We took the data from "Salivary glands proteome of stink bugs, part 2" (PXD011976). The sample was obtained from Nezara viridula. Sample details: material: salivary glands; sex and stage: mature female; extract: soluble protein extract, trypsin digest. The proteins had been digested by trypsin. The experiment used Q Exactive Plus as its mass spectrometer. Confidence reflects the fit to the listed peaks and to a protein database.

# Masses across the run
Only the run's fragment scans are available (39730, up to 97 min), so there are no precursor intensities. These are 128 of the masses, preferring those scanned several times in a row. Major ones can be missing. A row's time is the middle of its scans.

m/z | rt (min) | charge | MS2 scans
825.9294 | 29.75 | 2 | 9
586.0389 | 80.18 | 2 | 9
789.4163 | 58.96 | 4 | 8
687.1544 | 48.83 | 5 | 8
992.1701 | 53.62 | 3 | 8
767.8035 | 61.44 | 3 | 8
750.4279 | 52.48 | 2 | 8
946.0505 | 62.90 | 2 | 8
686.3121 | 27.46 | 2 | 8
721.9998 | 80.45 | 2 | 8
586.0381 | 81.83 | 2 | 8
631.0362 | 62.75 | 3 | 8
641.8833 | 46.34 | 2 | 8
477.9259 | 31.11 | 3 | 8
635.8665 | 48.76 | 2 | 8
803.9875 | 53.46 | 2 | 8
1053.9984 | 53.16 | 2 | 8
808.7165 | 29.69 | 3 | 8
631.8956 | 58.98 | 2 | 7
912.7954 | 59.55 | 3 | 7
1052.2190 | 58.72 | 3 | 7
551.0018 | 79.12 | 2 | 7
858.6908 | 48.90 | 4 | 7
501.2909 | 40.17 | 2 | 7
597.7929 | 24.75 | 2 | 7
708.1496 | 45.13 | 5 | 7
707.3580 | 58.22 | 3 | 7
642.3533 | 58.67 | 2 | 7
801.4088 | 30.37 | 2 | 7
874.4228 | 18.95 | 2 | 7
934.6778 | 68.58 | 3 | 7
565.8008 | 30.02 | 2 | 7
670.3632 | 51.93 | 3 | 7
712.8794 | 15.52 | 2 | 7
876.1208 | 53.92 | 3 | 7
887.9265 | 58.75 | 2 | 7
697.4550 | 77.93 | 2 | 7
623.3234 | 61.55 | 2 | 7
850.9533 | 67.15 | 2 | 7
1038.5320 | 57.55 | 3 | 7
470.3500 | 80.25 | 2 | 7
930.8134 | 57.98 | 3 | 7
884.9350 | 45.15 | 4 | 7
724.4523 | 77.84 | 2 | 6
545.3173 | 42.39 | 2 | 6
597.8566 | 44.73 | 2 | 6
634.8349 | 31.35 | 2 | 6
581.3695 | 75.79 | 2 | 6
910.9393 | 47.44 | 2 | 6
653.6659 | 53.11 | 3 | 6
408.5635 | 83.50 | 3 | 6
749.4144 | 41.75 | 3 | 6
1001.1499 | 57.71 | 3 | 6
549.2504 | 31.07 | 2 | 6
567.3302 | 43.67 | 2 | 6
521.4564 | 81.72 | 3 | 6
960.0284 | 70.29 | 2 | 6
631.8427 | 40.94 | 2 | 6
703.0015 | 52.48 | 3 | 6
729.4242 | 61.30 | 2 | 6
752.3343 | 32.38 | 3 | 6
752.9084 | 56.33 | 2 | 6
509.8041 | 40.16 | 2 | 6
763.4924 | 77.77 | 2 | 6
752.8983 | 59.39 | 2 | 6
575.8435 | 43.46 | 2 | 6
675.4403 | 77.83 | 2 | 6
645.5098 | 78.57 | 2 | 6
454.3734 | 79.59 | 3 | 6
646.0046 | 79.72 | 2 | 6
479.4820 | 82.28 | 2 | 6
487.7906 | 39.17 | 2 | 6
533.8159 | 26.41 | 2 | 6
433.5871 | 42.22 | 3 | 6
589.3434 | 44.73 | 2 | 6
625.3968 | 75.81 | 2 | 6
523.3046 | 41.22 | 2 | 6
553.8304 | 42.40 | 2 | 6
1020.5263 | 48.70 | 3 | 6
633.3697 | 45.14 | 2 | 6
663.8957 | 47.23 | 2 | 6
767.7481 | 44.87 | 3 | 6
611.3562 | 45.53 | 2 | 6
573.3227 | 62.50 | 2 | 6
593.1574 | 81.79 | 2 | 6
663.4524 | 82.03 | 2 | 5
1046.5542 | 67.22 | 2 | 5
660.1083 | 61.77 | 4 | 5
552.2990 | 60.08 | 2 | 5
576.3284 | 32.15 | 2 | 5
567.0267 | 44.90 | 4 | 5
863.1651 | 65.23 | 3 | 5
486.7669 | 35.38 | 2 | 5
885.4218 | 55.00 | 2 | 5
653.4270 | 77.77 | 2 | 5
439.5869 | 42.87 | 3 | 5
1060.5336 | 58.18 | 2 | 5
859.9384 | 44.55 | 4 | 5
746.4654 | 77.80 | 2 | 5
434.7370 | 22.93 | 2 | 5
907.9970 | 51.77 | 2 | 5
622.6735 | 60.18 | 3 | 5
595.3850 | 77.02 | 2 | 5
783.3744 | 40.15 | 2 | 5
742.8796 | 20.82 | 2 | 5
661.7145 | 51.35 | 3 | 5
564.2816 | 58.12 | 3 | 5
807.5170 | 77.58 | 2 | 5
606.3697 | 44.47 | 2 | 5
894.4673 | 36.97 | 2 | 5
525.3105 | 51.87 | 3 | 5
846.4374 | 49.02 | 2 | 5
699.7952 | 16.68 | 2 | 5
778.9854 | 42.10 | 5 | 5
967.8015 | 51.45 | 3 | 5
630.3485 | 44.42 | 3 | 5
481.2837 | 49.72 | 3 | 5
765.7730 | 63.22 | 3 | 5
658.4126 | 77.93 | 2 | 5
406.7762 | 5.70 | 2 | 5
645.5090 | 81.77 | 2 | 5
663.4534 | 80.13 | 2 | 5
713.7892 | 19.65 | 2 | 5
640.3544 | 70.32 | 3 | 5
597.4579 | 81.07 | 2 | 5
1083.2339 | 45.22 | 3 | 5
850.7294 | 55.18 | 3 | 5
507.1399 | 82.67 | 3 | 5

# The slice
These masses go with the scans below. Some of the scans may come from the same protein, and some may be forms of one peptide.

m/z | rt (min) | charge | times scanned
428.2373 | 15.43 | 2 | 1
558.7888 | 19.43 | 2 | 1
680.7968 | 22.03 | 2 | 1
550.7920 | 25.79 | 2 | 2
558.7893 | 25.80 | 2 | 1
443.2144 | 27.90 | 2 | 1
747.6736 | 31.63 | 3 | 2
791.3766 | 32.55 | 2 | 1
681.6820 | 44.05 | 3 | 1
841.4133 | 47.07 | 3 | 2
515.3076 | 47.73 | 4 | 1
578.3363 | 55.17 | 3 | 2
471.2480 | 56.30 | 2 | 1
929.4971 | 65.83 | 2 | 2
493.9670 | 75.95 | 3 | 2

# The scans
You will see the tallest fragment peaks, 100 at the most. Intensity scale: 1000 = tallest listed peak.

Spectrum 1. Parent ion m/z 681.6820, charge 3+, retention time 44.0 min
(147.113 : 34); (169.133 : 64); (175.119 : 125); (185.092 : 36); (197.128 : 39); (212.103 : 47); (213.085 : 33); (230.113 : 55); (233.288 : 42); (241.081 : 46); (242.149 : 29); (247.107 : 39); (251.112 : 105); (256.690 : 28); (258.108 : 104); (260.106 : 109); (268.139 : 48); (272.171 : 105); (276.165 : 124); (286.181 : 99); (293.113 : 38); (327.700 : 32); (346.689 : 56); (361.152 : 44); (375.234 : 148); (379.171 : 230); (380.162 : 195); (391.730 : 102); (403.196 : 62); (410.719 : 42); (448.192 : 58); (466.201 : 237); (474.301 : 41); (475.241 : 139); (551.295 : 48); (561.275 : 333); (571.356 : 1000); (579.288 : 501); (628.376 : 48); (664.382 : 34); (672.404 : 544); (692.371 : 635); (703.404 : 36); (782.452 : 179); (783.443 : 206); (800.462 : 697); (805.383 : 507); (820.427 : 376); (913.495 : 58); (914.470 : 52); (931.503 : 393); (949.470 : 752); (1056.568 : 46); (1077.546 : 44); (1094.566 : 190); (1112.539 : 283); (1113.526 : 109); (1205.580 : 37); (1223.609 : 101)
Top hit: [+42.0106]-AHQSLIQEYMQTPVVTR
P(correct): 99%
Source protein: Derlin (NEZAVI_LOCUS7432, A0A9P0ML82)
What each peak is: int PV-CO at 169.133, y1 at 175.119, int PV at 197.128, int QT-H2O at 212.103, int QT at 230.113, int IQ at 242.149, b2 at 251.112, int QE at 258.108, int MQ at 260.106, y2 at 276.165, y5^2+ at 286.181, int EY at 293.113, y6-H2O^2+ at 327.700, b6^2+ at 346.689, int MQT at 361.152, y3 at 375.234, b3 at 379.171, y7-H2O^2+ at 391.730, b7^2+ at 410.719, b4-H2O at 448.192, b4 at 466.201, y4 at 474.301, b8^2+ at 475.241, a5 at 551.295, b5-H2O at 561.275, y5 at 571.356, b5 at 579.288, y6 at 672.404, b6 at 692.371, y7-H2O at 782.452, y7 at 800.462, b7 at 820.427, y8-H2O at 913.495, y8-NH3 at 914.470, y8 at 931.503, b8 at 949.470, y9-NH3 at 1077.546, y9 at 1094.566, b9 at 1112.539, y10 at 1223.609

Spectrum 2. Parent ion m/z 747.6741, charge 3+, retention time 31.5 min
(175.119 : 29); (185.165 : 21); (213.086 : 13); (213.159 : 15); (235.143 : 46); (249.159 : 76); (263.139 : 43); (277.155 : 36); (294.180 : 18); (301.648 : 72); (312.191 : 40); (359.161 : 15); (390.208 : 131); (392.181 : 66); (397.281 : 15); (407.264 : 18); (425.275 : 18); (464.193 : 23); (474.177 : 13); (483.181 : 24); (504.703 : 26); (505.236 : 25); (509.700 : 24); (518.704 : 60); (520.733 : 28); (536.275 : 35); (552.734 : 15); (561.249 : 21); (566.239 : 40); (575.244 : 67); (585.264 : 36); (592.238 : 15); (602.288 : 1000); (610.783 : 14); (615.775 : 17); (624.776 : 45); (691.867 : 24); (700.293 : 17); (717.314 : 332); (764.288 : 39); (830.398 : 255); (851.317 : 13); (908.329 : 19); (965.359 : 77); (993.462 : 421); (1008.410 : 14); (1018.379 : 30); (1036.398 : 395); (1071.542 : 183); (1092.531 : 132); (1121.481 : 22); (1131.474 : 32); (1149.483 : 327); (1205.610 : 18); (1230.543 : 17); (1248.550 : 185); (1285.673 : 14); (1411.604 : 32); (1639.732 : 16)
Top hit: KDSC[+57.0215]TGDSGGALVYLDPDTNR
P(correct): 75%
What each peak is: y1 at 175.119, int LV-CO at 185.165, int DP at 213.086, int LV at 213.159, int VY-CO at 235.143, int YL-CO at 249.159, int VY at 263.139, int YL at 277.155, y5^2+ at 301.648, y6^2+ at 359.161, y3 at 390.208, int YLD at 392.181, b10-H2O^2+ at 474.177, b10^2+ at 483.181, y4 at 505.236, b11-H2O^2+ at 509.700, b11^2+ at 518.704, b12-H2O^2+ at 566.239, b12^2+ at 575.244, y5-NH3 at 585.264, b5 at 592.238, y5 at 602.288, b13-H2O^2+ at 615.775, b13^2+ at 624.776, y6-NH3 at 700.293, y6 at 717.314, b7 at 764.288, y7 at 830.398, b8 at 851.317, b10 at 965.359, y8 at 993.462, b11-H2O at 1018.379, b11 at 1036.398, y9 at 1092.531, a12 at 1121.481, b12-H2O at 1131.474, b12 at 1149.483, y10 at 1205.610, b13-H2O at 1230.543, b13 at 1248.550, b14 at 1411.604, b16 at 1639.732

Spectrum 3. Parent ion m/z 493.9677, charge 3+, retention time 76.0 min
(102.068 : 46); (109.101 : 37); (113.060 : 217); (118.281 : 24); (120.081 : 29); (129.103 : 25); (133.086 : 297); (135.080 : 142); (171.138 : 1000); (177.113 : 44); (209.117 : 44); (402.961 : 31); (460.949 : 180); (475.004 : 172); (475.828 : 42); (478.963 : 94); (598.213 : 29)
Top hit: unidentified

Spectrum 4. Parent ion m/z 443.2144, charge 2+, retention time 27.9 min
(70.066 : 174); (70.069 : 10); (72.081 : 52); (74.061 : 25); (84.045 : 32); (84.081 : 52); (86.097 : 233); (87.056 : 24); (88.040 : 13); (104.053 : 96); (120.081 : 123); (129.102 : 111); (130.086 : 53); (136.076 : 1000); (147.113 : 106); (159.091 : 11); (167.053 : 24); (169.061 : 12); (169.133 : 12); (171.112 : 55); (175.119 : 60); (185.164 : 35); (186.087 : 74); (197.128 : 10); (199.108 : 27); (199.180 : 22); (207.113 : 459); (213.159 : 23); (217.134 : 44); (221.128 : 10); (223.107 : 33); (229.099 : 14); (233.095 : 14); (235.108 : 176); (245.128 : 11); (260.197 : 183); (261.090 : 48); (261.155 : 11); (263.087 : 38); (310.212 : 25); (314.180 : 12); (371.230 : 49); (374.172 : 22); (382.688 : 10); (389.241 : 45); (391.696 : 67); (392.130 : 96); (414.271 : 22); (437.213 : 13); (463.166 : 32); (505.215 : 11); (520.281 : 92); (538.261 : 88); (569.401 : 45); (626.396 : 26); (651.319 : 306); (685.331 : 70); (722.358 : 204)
Top hit: YAMMELK
P(correct): 99%
Source protein: Cytochrome P450 (NEZAVI_LOCUS9509, A0A9P0HDY3)
What each peak is: immonium E-H2O at 84.045, immonium K-NH3 at 84.081, immonium L/I at 86.097, immonium M at 104.053, y1-H2O at 129.102, y1-NH3 at 130.086, immonium Y at 136.076, y1 at 147.113, a2 at 207.113, int ME-CO at 233.095, b2 at 235.108, y2 at 260.197, int ME at 261.090, int MM at 263.087, y3-H2O at 371.230, int MEL at 374.172, y3 at 389.241, int MME at 392.130, int AMME at 463.166, int MMEL at 505.215, y4 at 520.281, y5 at 651.319, y6 at 722.358

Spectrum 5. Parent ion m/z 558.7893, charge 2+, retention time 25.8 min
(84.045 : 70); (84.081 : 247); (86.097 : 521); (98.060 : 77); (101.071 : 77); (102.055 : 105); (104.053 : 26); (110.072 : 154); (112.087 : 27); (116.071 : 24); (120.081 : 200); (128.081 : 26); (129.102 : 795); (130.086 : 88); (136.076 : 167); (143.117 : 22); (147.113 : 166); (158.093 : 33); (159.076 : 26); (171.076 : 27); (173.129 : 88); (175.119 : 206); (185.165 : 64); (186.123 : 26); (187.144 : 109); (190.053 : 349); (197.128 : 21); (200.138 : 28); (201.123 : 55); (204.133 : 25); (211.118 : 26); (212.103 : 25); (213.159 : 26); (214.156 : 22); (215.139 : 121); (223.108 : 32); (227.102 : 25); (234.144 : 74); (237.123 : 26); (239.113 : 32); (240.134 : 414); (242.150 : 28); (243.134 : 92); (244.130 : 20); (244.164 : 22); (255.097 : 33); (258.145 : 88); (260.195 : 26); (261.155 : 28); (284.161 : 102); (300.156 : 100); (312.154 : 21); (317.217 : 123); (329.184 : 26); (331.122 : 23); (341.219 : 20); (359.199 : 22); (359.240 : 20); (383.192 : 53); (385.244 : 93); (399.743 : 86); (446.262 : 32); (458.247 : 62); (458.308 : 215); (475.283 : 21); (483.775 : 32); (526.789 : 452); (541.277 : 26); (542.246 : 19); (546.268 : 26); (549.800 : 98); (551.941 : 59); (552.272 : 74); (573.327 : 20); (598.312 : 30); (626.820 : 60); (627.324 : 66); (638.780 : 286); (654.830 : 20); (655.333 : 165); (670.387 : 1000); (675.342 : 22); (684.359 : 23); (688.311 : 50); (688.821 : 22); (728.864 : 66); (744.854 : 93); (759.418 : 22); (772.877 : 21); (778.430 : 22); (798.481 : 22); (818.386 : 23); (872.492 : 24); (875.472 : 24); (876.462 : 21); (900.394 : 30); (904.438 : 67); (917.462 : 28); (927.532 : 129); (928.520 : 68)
Top hit: [+42.0106]-M[+15.9949]EKPDVLAR
P(correct): 99%
Source protein: Small ribosomal subunit protein eS28 (NEZAVI_LOCUS8473, A0A9P0HBH4)
What each peak is: immonium E-H2O at 84.045, immonium K-NH3 at 84.081, immonium L/I at 86.097, immonium E at 102.055, immonium M at 104.053, immonium R-NH3 at 112.087, y1-NH3 at 158.093, y1 at 175.119, b1 at 190.053, b2-CH4SO at 255.097, int PDV at 312.154, y3 at 359.240, b3-CH4SO at 383.192, y7^2+ at 399.743, y4 at 458.308, precursor-CH4SO^2+ at 526.789, y6 at 670.387, y7 at 798.481, y8 at 927.532

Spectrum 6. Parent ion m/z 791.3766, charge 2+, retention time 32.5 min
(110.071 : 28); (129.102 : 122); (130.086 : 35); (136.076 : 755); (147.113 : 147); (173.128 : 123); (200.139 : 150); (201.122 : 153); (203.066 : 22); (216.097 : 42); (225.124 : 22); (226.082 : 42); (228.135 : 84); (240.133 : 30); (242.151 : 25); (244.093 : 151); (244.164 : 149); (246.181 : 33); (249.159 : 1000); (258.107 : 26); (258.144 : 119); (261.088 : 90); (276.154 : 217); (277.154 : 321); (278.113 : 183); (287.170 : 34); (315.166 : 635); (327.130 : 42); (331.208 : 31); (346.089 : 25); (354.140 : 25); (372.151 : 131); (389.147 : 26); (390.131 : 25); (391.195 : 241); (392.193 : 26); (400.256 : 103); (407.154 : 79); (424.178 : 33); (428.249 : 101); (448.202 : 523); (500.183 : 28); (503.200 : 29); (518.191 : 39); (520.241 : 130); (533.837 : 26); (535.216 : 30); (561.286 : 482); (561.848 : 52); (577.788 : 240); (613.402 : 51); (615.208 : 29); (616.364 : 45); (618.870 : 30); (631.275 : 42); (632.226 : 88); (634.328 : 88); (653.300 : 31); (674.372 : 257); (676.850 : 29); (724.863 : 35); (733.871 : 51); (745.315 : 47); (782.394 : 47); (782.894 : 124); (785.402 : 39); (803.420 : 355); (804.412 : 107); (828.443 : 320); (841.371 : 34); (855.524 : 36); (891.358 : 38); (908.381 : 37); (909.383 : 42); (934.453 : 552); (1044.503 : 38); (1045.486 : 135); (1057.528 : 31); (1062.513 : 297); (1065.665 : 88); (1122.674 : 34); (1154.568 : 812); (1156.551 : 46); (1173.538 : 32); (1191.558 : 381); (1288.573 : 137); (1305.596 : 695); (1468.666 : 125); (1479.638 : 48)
Top hit: IYNEQMEILGDEK
P(correct): 99%
Source protein: Cytochrome P450 (NEZAVI_LOCUS9509, A0A9P0HDY3)
What each peak is: y1-H2O at 129.102, y1-NH3 at 130.086, immonium Y at 136.076, y1 at 147.113, int NE-CO at 216.097, int NE-H2O at 226.082, int NE at 244.093, a2 at 249.159, int EQ at 258.107, y2-H2O at 258.144, int ME at 261.088, y2 at 276.154, b2 at 277.154, int YN at 278.113, int NEQ-H2O at 354.140, int NEQ at 372.151, int EQM at 389.147, b3 at 391.195, int YNE at 407.154, y4 at 448.202, int EQME at 518.191, b4 at 520.241, int YNEQ at 535.216, y5 at 561.286, b5-NH3 at 631.275, y11^2+ at 653.300, y6 at 674.372, y7-H2O at 785.402, y7 at 803.420, b7-NH3 at 891.358, b7 at 908.381, b7 iso1 at 909.383, y8 at 934.453, y9-H2O at 1044.503, y9-NH3 at 1045.486, y9 at 1062.513, b10 at 1191.558, b11-H2O at 1288.573, y11 at 1305.596, y12 at 1468.666

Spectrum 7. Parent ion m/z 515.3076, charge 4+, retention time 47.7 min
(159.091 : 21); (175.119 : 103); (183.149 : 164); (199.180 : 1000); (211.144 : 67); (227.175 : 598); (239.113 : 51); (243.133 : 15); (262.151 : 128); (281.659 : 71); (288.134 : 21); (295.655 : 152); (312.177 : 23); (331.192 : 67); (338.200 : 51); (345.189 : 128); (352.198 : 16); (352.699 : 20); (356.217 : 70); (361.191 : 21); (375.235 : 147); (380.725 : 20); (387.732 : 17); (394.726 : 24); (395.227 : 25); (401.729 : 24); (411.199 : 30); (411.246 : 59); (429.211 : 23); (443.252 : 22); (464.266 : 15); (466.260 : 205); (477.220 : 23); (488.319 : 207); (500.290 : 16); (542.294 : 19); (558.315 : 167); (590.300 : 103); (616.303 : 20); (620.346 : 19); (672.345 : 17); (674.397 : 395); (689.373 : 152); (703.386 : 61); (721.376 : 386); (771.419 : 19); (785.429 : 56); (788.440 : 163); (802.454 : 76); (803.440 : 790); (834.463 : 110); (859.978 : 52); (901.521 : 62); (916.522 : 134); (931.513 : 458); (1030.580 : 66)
Top hit: IIIPAGHNLVVPIYFVHR
P(correct): 99%
Source protein: Cytochrome P450 (NEZAVI_LOCUS9509, A0A9P0HDY3)
What each peak is: y1 at 175.119, int IP-CO at 183.149, a2 at 199.180, int IP at 211.144, b2 at 227.175, y2 at 312.177, y5^2+ at 361.191, y3 at 411.246, y7^2+ at 466.260, int PAGHN at 477.220, y4 at 558.315, int PAGHNL at 590.300, int PIYFV at 620.346, y5 at 721.376, y6 at 834.463, y15^2+ at 859.978, y16^2+ at 916.522, y7 at 931.513, y8 at 1030.580

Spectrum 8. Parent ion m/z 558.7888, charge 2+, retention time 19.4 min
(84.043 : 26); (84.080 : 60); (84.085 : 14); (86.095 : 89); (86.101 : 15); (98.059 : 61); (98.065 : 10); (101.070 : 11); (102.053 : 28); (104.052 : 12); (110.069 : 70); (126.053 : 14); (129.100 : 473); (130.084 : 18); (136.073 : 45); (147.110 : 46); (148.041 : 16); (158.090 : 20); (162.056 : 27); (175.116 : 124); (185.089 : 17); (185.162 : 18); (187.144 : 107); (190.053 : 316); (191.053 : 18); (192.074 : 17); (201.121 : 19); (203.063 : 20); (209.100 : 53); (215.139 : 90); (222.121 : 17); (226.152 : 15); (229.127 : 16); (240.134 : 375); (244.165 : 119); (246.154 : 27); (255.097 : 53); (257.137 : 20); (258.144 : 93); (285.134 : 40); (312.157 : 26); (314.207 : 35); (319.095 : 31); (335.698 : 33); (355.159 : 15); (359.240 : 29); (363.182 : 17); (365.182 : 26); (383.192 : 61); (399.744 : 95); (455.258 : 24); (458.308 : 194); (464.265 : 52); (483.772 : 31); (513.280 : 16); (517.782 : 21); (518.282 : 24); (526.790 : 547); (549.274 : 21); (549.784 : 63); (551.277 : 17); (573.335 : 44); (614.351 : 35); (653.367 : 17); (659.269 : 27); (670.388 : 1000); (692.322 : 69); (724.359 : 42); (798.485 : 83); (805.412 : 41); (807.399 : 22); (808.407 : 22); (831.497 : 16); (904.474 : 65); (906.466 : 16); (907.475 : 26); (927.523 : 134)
Same precursor as scan 5, but 6 min earlier. The peaks in common include scan 5's b1, y1, y3, y4, y6, y7, y7^2+ and y8.
Top hit: [+42.0106]-M[+15.9949]EKPDVLAR
P(correct): 99%
Source protein: Small ribosomal subunit protein eS28 (NEZAVI_LOCUS8473, A0A9P0HBH4)
What each peak is: immonium E-H2O at 84.043, immonium K-NH3 at 84.080, immonium L/I at 86.095, immonium E at 102.053, immonium M at 104.052, y1-NH3 at 158.090, a1 at 162.056, y1 at 175.116, b1 at 190.053, y2-NH3 at 229.127, int EK-H2O at 240.134, y2 at 246.154, b2-CH4SO at 255.097, int EK at 258.144, int PDV at 312.157, b2 at 319.095, y6^2+ at 335.698, y3 at 359.240, b3-CH4SO at 383.192, y7^2+ at 399.744, y8-H2O^2+ at 455.258, y4 at 458.308, y8^2+ at 464.265, precursor-CH4SO^2+ at 526.790, precursor-H2O^2+ at 549.784, y5 at 573.335, y6-NH3 at 653.367, b5 at 659.269, y6 at 670.388, y7 at 798.485, y8 at 927.523

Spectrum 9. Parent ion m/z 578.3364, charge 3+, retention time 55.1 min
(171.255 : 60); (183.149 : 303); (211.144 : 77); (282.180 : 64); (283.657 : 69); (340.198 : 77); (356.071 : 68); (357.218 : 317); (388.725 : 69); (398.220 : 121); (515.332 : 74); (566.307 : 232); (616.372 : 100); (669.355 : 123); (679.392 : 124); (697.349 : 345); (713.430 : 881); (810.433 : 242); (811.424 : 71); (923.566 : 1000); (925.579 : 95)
Top hit: MPAIFHIPLPTLVQR
P(correct): 90%
Source protein: AAA+ ATPase domain-containing protein (NEZAVI_LOCUS9681, A0A9P0HES5)
What each peak is: int IP-CO at 183.149, int IP at 211.144, int PAI at 282.180, y6^2+ at 357.218, int IFH at 398.220, y4 at 515.332, int PAIFH at 566.307, y5 at 616.372, a6 at 669.355, int PAIFHI at 679.392, b6 at 697.349, y6 at 713.430, b7 at 810.433, y8 at 923.566

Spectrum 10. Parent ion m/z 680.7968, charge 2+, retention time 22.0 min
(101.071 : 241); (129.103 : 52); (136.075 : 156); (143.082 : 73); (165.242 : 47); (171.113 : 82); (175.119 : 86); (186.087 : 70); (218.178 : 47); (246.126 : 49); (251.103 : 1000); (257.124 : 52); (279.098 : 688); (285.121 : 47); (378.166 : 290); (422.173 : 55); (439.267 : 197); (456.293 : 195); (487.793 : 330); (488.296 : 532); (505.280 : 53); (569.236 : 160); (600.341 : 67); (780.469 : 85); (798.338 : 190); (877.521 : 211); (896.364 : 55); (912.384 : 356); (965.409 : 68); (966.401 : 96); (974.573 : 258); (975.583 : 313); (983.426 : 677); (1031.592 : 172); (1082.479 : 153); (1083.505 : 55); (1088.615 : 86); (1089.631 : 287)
Top hit: DYVANTQFC[+57.0215]DK
P(correct): 99%
Source protein: AAA+ ATPase domain-containing protein (NEZAVI_LOCUS9681, A0A9P0HES5)
What each peak is: immonium Q at 101.071, y1-H2O at 129.103, immonium Y at 136.075, int VA at 171.113, int AN at 186.087, a2 at 251.103, b2 at 279.098, b3 at 378.166, y3 at 422.173, y4 at 569.236, y6 at 798.338, y7 at 912.384, y8-H2O at 965.409, y8-NH3 at 966.401, y8 at 983.426, y9 at 1082.479
Looks chimeric with: AAQGGPPPVQPLAR (2+, m/z 679.88): b2 at 143.082, y1 at 175.119, y4 at 456.293, y7 at 780.469, y8 at 877.521, y9 at 974.573, y10 at 1031.592, y11 at 1088.615

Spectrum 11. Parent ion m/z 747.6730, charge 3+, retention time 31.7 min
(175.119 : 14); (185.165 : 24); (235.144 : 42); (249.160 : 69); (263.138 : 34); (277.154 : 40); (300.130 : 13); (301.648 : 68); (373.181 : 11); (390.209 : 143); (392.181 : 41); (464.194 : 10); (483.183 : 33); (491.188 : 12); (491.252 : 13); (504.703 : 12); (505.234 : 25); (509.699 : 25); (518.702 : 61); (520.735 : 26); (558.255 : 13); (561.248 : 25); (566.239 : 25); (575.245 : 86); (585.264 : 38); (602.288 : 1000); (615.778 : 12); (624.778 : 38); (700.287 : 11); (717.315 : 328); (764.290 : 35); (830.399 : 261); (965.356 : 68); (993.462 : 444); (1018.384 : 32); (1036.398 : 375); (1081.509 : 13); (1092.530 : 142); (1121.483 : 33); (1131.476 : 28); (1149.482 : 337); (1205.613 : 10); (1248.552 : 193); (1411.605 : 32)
Top hit: KDSC[+57.0215]TGDSGGALVYLDPDTNR
P(correct): 75%
What each peak is: y1 at 175.119, int VY-CO at 235.144, int YL-CO at 249.160, int VY at 263.138, int YL at 277.154, y5^2+ at 301.648, y3-NH3 at 373.181, y3 at 390.209, int YLD at 392.181, b10^2+ at 483.183, b4 at 491.188, int VYLD at 491.252, y4 at 505.234, b11-H2O^2+ at 509.699, b11^2+ at 518.702, b12-H2O^2+ at 566.239, b12^2+ at 575.245, y5-NH3 at 585.264, y5 at 602.288, b13-H2O^2+ at 615.778, b13^2+ at 624.778, y6-NH3 at 700.287, y6 at 717.315, b7 at 764.290, y7 at 830.399, b10 at 965.356, y8 at 993.462, b11-H2O at 1018.384, b11 at 1036.398, y9 at 1092.530, a12 at 1121.483, b12-H2O at 1131.476, b12 at 1149.482, y10 at 1205.613, b13 at 1248.552, b14 at 1411.605

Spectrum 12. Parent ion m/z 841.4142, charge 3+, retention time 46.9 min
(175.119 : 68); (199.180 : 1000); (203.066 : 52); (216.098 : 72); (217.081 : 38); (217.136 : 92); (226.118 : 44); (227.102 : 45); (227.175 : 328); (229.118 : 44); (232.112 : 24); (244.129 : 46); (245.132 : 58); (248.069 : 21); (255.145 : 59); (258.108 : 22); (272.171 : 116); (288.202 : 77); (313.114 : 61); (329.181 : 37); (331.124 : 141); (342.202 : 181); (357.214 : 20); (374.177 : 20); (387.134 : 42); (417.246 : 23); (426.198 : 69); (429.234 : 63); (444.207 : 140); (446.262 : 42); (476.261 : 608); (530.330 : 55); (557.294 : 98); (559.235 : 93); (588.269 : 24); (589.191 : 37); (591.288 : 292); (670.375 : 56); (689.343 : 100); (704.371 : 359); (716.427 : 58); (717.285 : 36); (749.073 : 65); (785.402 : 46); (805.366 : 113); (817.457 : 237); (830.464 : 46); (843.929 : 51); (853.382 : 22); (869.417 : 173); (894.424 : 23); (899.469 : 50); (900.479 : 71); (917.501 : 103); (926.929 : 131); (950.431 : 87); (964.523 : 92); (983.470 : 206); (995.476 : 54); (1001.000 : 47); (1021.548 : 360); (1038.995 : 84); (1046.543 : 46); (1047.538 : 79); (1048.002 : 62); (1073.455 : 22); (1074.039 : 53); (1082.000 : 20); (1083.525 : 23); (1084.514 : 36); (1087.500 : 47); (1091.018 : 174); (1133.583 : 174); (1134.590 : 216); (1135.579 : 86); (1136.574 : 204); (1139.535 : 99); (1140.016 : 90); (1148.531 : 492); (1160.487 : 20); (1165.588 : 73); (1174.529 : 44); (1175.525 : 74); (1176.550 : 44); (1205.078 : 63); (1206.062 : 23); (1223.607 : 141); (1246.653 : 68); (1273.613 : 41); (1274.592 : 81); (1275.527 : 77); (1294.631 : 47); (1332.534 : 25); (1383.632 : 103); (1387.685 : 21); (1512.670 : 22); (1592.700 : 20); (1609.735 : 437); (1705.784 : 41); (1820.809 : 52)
Top hit: no confident match

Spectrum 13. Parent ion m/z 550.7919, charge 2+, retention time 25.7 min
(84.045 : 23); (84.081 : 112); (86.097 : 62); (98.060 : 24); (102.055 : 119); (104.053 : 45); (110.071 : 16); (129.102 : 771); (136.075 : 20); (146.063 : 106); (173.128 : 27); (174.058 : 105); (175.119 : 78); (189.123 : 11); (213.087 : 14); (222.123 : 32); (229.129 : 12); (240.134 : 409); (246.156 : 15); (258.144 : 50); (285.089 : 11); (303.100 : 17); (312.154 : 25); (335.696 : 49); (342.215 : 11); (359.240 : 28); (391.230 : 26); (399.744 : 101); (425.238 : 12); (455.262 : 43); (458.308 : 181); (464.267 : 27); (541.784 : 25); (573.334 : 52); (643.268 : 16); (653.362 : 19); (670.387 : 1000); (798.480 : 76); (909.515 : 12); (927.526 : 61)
Against scan 8, the neutral mass is about 15.99 Da lighter. The peaks in common include that scan's y4, y5, y6, y6^2+, y7, y7^2+, y8 and y8^2+. Shifted by that mass: that scan's b1 to 174.058, b2 to 303.100, b5 to 643.268.
Top hit: [+42.0106]-MEKPDVLAR
P(correct): 99%
Source protein: Small ribosomal subunit protein eS28 (NEZAVI_LOCUS8473, A0A9P0HBH4)
What each peak is: immonium E-H2O at 84.045, immonium K-NH3 at 84.081, immonium L/I at 86.097, immonium E at 102.055, immonium M at 104.053, a1 at 146.063, b1 at 174.058, y1 at 175.119, int PD at 213.087, y2-NH3 at 229.129, int EK-H2O at 240.134, y2 at 246.156, int EK at 258.144, b2-H2O at 285.089, b2 at 303.100, int PDV at 312.154, y6^2+ at 335.696, y3-NH3 at 342.215, y3 at 359.240, y7-NH3^2+ at 391.230, y7^2+ at 399.744, int PDVL at 425.238, y8-H2O^2+ at 455.262, y4 at 458.308, y8^2+ at 464.267, precursor-H2O^2+ at 541.784, y5 at 573.334, b5 at 643.268, y6-NH3 at 653.362, y6 at 670.387, y7 at 798.480, y8-H2O at 909.515, y8 at 927.526

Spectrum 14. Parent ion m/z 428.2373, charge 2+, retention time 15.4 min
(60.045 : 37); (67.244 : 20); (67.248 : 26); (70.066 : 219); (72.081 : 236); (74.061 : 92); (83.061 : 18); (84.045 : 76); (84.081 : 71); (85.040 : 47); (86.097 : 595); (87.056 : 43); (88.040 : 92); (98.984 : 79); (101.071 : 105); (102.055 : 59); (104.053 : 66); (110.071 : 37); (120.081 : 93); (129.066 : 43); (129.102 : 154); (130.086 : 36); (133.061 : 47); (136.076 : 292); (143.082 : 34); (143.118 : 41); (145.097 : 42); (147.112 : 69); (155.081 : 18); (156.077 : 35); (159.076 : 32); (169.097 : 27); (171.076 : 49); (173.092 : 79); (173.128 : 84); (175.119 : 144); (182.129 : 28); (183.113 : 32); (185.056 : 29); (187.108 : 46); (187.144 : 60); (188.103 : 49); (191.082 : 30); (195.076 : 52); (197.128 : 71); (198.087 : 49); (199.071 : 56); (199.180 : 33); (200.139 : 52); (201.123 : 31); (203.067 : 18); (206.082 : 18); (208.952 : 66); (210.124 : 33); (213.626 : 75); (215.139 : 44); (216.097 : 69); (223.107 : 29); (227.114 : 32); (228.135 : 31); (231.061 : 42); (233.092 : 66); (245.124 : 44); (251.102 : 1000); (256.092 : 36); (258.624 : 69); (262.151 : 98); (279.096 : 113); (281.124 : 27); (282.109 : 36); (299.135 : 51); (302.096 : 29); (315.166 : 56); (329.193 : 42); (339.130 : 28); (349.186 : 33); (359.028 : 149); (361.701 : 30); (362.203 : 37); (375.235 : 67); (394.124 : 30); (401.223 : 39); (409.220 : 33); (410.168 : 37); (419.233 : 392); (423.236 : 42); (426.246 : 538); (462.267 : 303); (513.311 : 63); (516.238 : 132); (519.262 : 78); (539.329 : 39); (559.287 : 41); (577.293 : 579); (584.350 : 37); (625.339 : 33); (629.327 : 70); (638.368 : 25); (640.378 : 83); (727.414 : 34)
Top hit: QSTLPGPR
P(correct): 99%
Source protein: Cytochrome P450 (NEZAVI_LOCUS9509, A0A9P0HDY3)
What each peak is: immonium S at 60.045, immonium P at 70.066, immonium T at 74.061, immonium Q-NH3 at 84.045, immonium L/I at 86.097, a1 at 101.071, y1 at 175.119, a2 at 188.103, b2-H2O at 198.087, b2-NH3 at 199.071, y4^2+ at 213.626, b2 at 216.097, b3-H2O at 299.135, y3 at 329.193, y4-NH3 at 409.220, precursor-H2O^2+ at 419.233, y4 at 426.246, y5 at 539.329, y6 at 640.378, y7 at 727.414

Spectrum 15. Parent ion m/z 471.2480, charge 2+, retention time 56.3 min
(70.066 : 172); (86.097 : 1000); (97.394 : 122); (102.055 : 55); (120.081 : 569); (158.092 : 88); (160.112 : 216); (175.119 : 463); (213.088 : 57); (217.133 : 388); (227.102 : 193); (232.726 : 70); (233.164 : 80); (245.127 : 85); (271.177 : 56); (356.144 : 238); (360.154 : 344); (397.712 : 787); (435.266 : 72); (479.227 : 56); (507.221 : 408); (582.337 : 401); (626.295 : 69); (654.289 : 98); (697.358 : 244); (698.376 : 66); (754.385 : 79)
Top hit: FPDFIFR
P(correct): 98%
Source protein: a variant or close relative of Cytochrome P450 (NEZAVI_LOCUS9509, A0A9P0HDY3)
What each peak is: immonium P at 70.066, immonium L/I at 86.097, immonium F at 120.081, y1-NH3 at 158.092, y1 at 175.119, int PD at 213.088, a2 at 217.133, b2 at 245.127, b3 at 360.154, y6^2+ at 397.712, y3 at 435.266, a4 at 479.227, b4 at 507.221, y4 at 582.337, y5 at 697.358

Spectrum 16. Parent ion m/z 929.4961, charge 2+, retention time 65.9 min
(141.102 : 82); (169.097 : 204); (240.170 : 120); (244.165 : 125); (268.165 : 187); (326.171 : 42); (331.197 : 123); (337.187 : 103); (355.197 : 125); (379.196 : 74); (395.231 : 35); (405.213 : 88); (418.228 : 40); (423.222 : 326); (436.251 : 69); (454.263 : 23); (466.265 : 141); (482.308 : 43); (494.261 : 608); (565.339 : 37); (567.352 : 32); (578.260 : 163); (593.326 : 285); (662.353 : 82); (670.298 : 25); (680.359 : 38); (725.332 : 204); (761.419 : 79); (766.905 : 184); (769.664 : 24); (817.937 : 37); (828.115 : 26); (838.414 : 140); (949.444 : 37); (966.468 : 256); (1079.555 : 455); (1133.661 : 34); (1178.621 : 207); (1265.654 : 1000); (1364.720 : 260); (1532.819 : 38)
Top hit: not identified

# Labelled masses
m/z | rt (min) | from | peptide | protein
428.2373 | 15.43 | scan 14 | QSTLPGPR | Cytochrome P450 (A0A9P0HDY3)
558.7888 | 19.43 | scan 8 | [+42.0106]-M[+15.9949]EKPDVLAR | Small ribosomal subunit protein eS28 (A0A9P0HBH4)
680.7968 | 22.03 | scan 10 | DYVANTQFC[+57.0215]DK | AAA+ ATPase domain-containing protein (A0A9P0HES5)
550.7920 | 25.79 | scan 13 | [+42.0106]-MEKPDVLAR | Small ribosomal subunit protein eS28 (A0A9P0HBH4)
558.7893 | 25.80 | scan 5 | [+42.0106]-M[+15.9949]EKPDVLAR | Small ribosomal subunit protein eS28 (A0A9P0HBH4)
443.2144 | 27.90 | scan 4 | YAMMELK | Cytochrome P450 (A0A9P0HDY3)
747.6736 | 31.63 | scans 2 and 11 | KDSC[+57.0215]TGDSGGALVYLDPDTNR (uncertain) | -
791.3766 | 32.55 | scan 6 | IYNEQMEILGDEK | Cytochrome P450 (A0A9P0HDY3)
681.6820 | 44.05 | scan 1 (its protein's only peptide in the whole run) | [+42.0106]-AHQSLIQEYMQTPVVTR | Derlin (A0A9P0ML82) (rests on one peptide)
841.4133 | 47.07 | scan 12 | unlabelled | -
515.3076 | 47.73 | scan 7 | IIIPAGHNLVVPIYFVHR | Cytochrome P450 (A0A9P0HDY3)
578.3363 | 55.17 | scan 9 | MPAIFHIPLPTLVQR | AAA+ ATPase domain-containing protein (A0A9P0HES5)
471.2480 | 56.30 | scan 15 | FPDFIFR | a variant or close relative of Cytochrome P450 (A0A9P0HDY3)
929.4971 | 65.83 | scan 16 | unlabelled | -
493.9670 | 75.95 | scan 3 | unlabelled | -

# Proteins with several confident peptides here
- Scans 4, 6, 7, 14 and 15: 5 peptides of Cytochrome P450 (NEZAVI_LOCUS9509, A0A9P0HDY3) or of its close relatives.
- Scans 9 and 10: 2 peptides of AAA+ ATPase domain-containing protein (NEZAVI_LOCUS9681, A0A9P0HES5). These scans cover residues 247-261 and 309-319 of its 371 residues.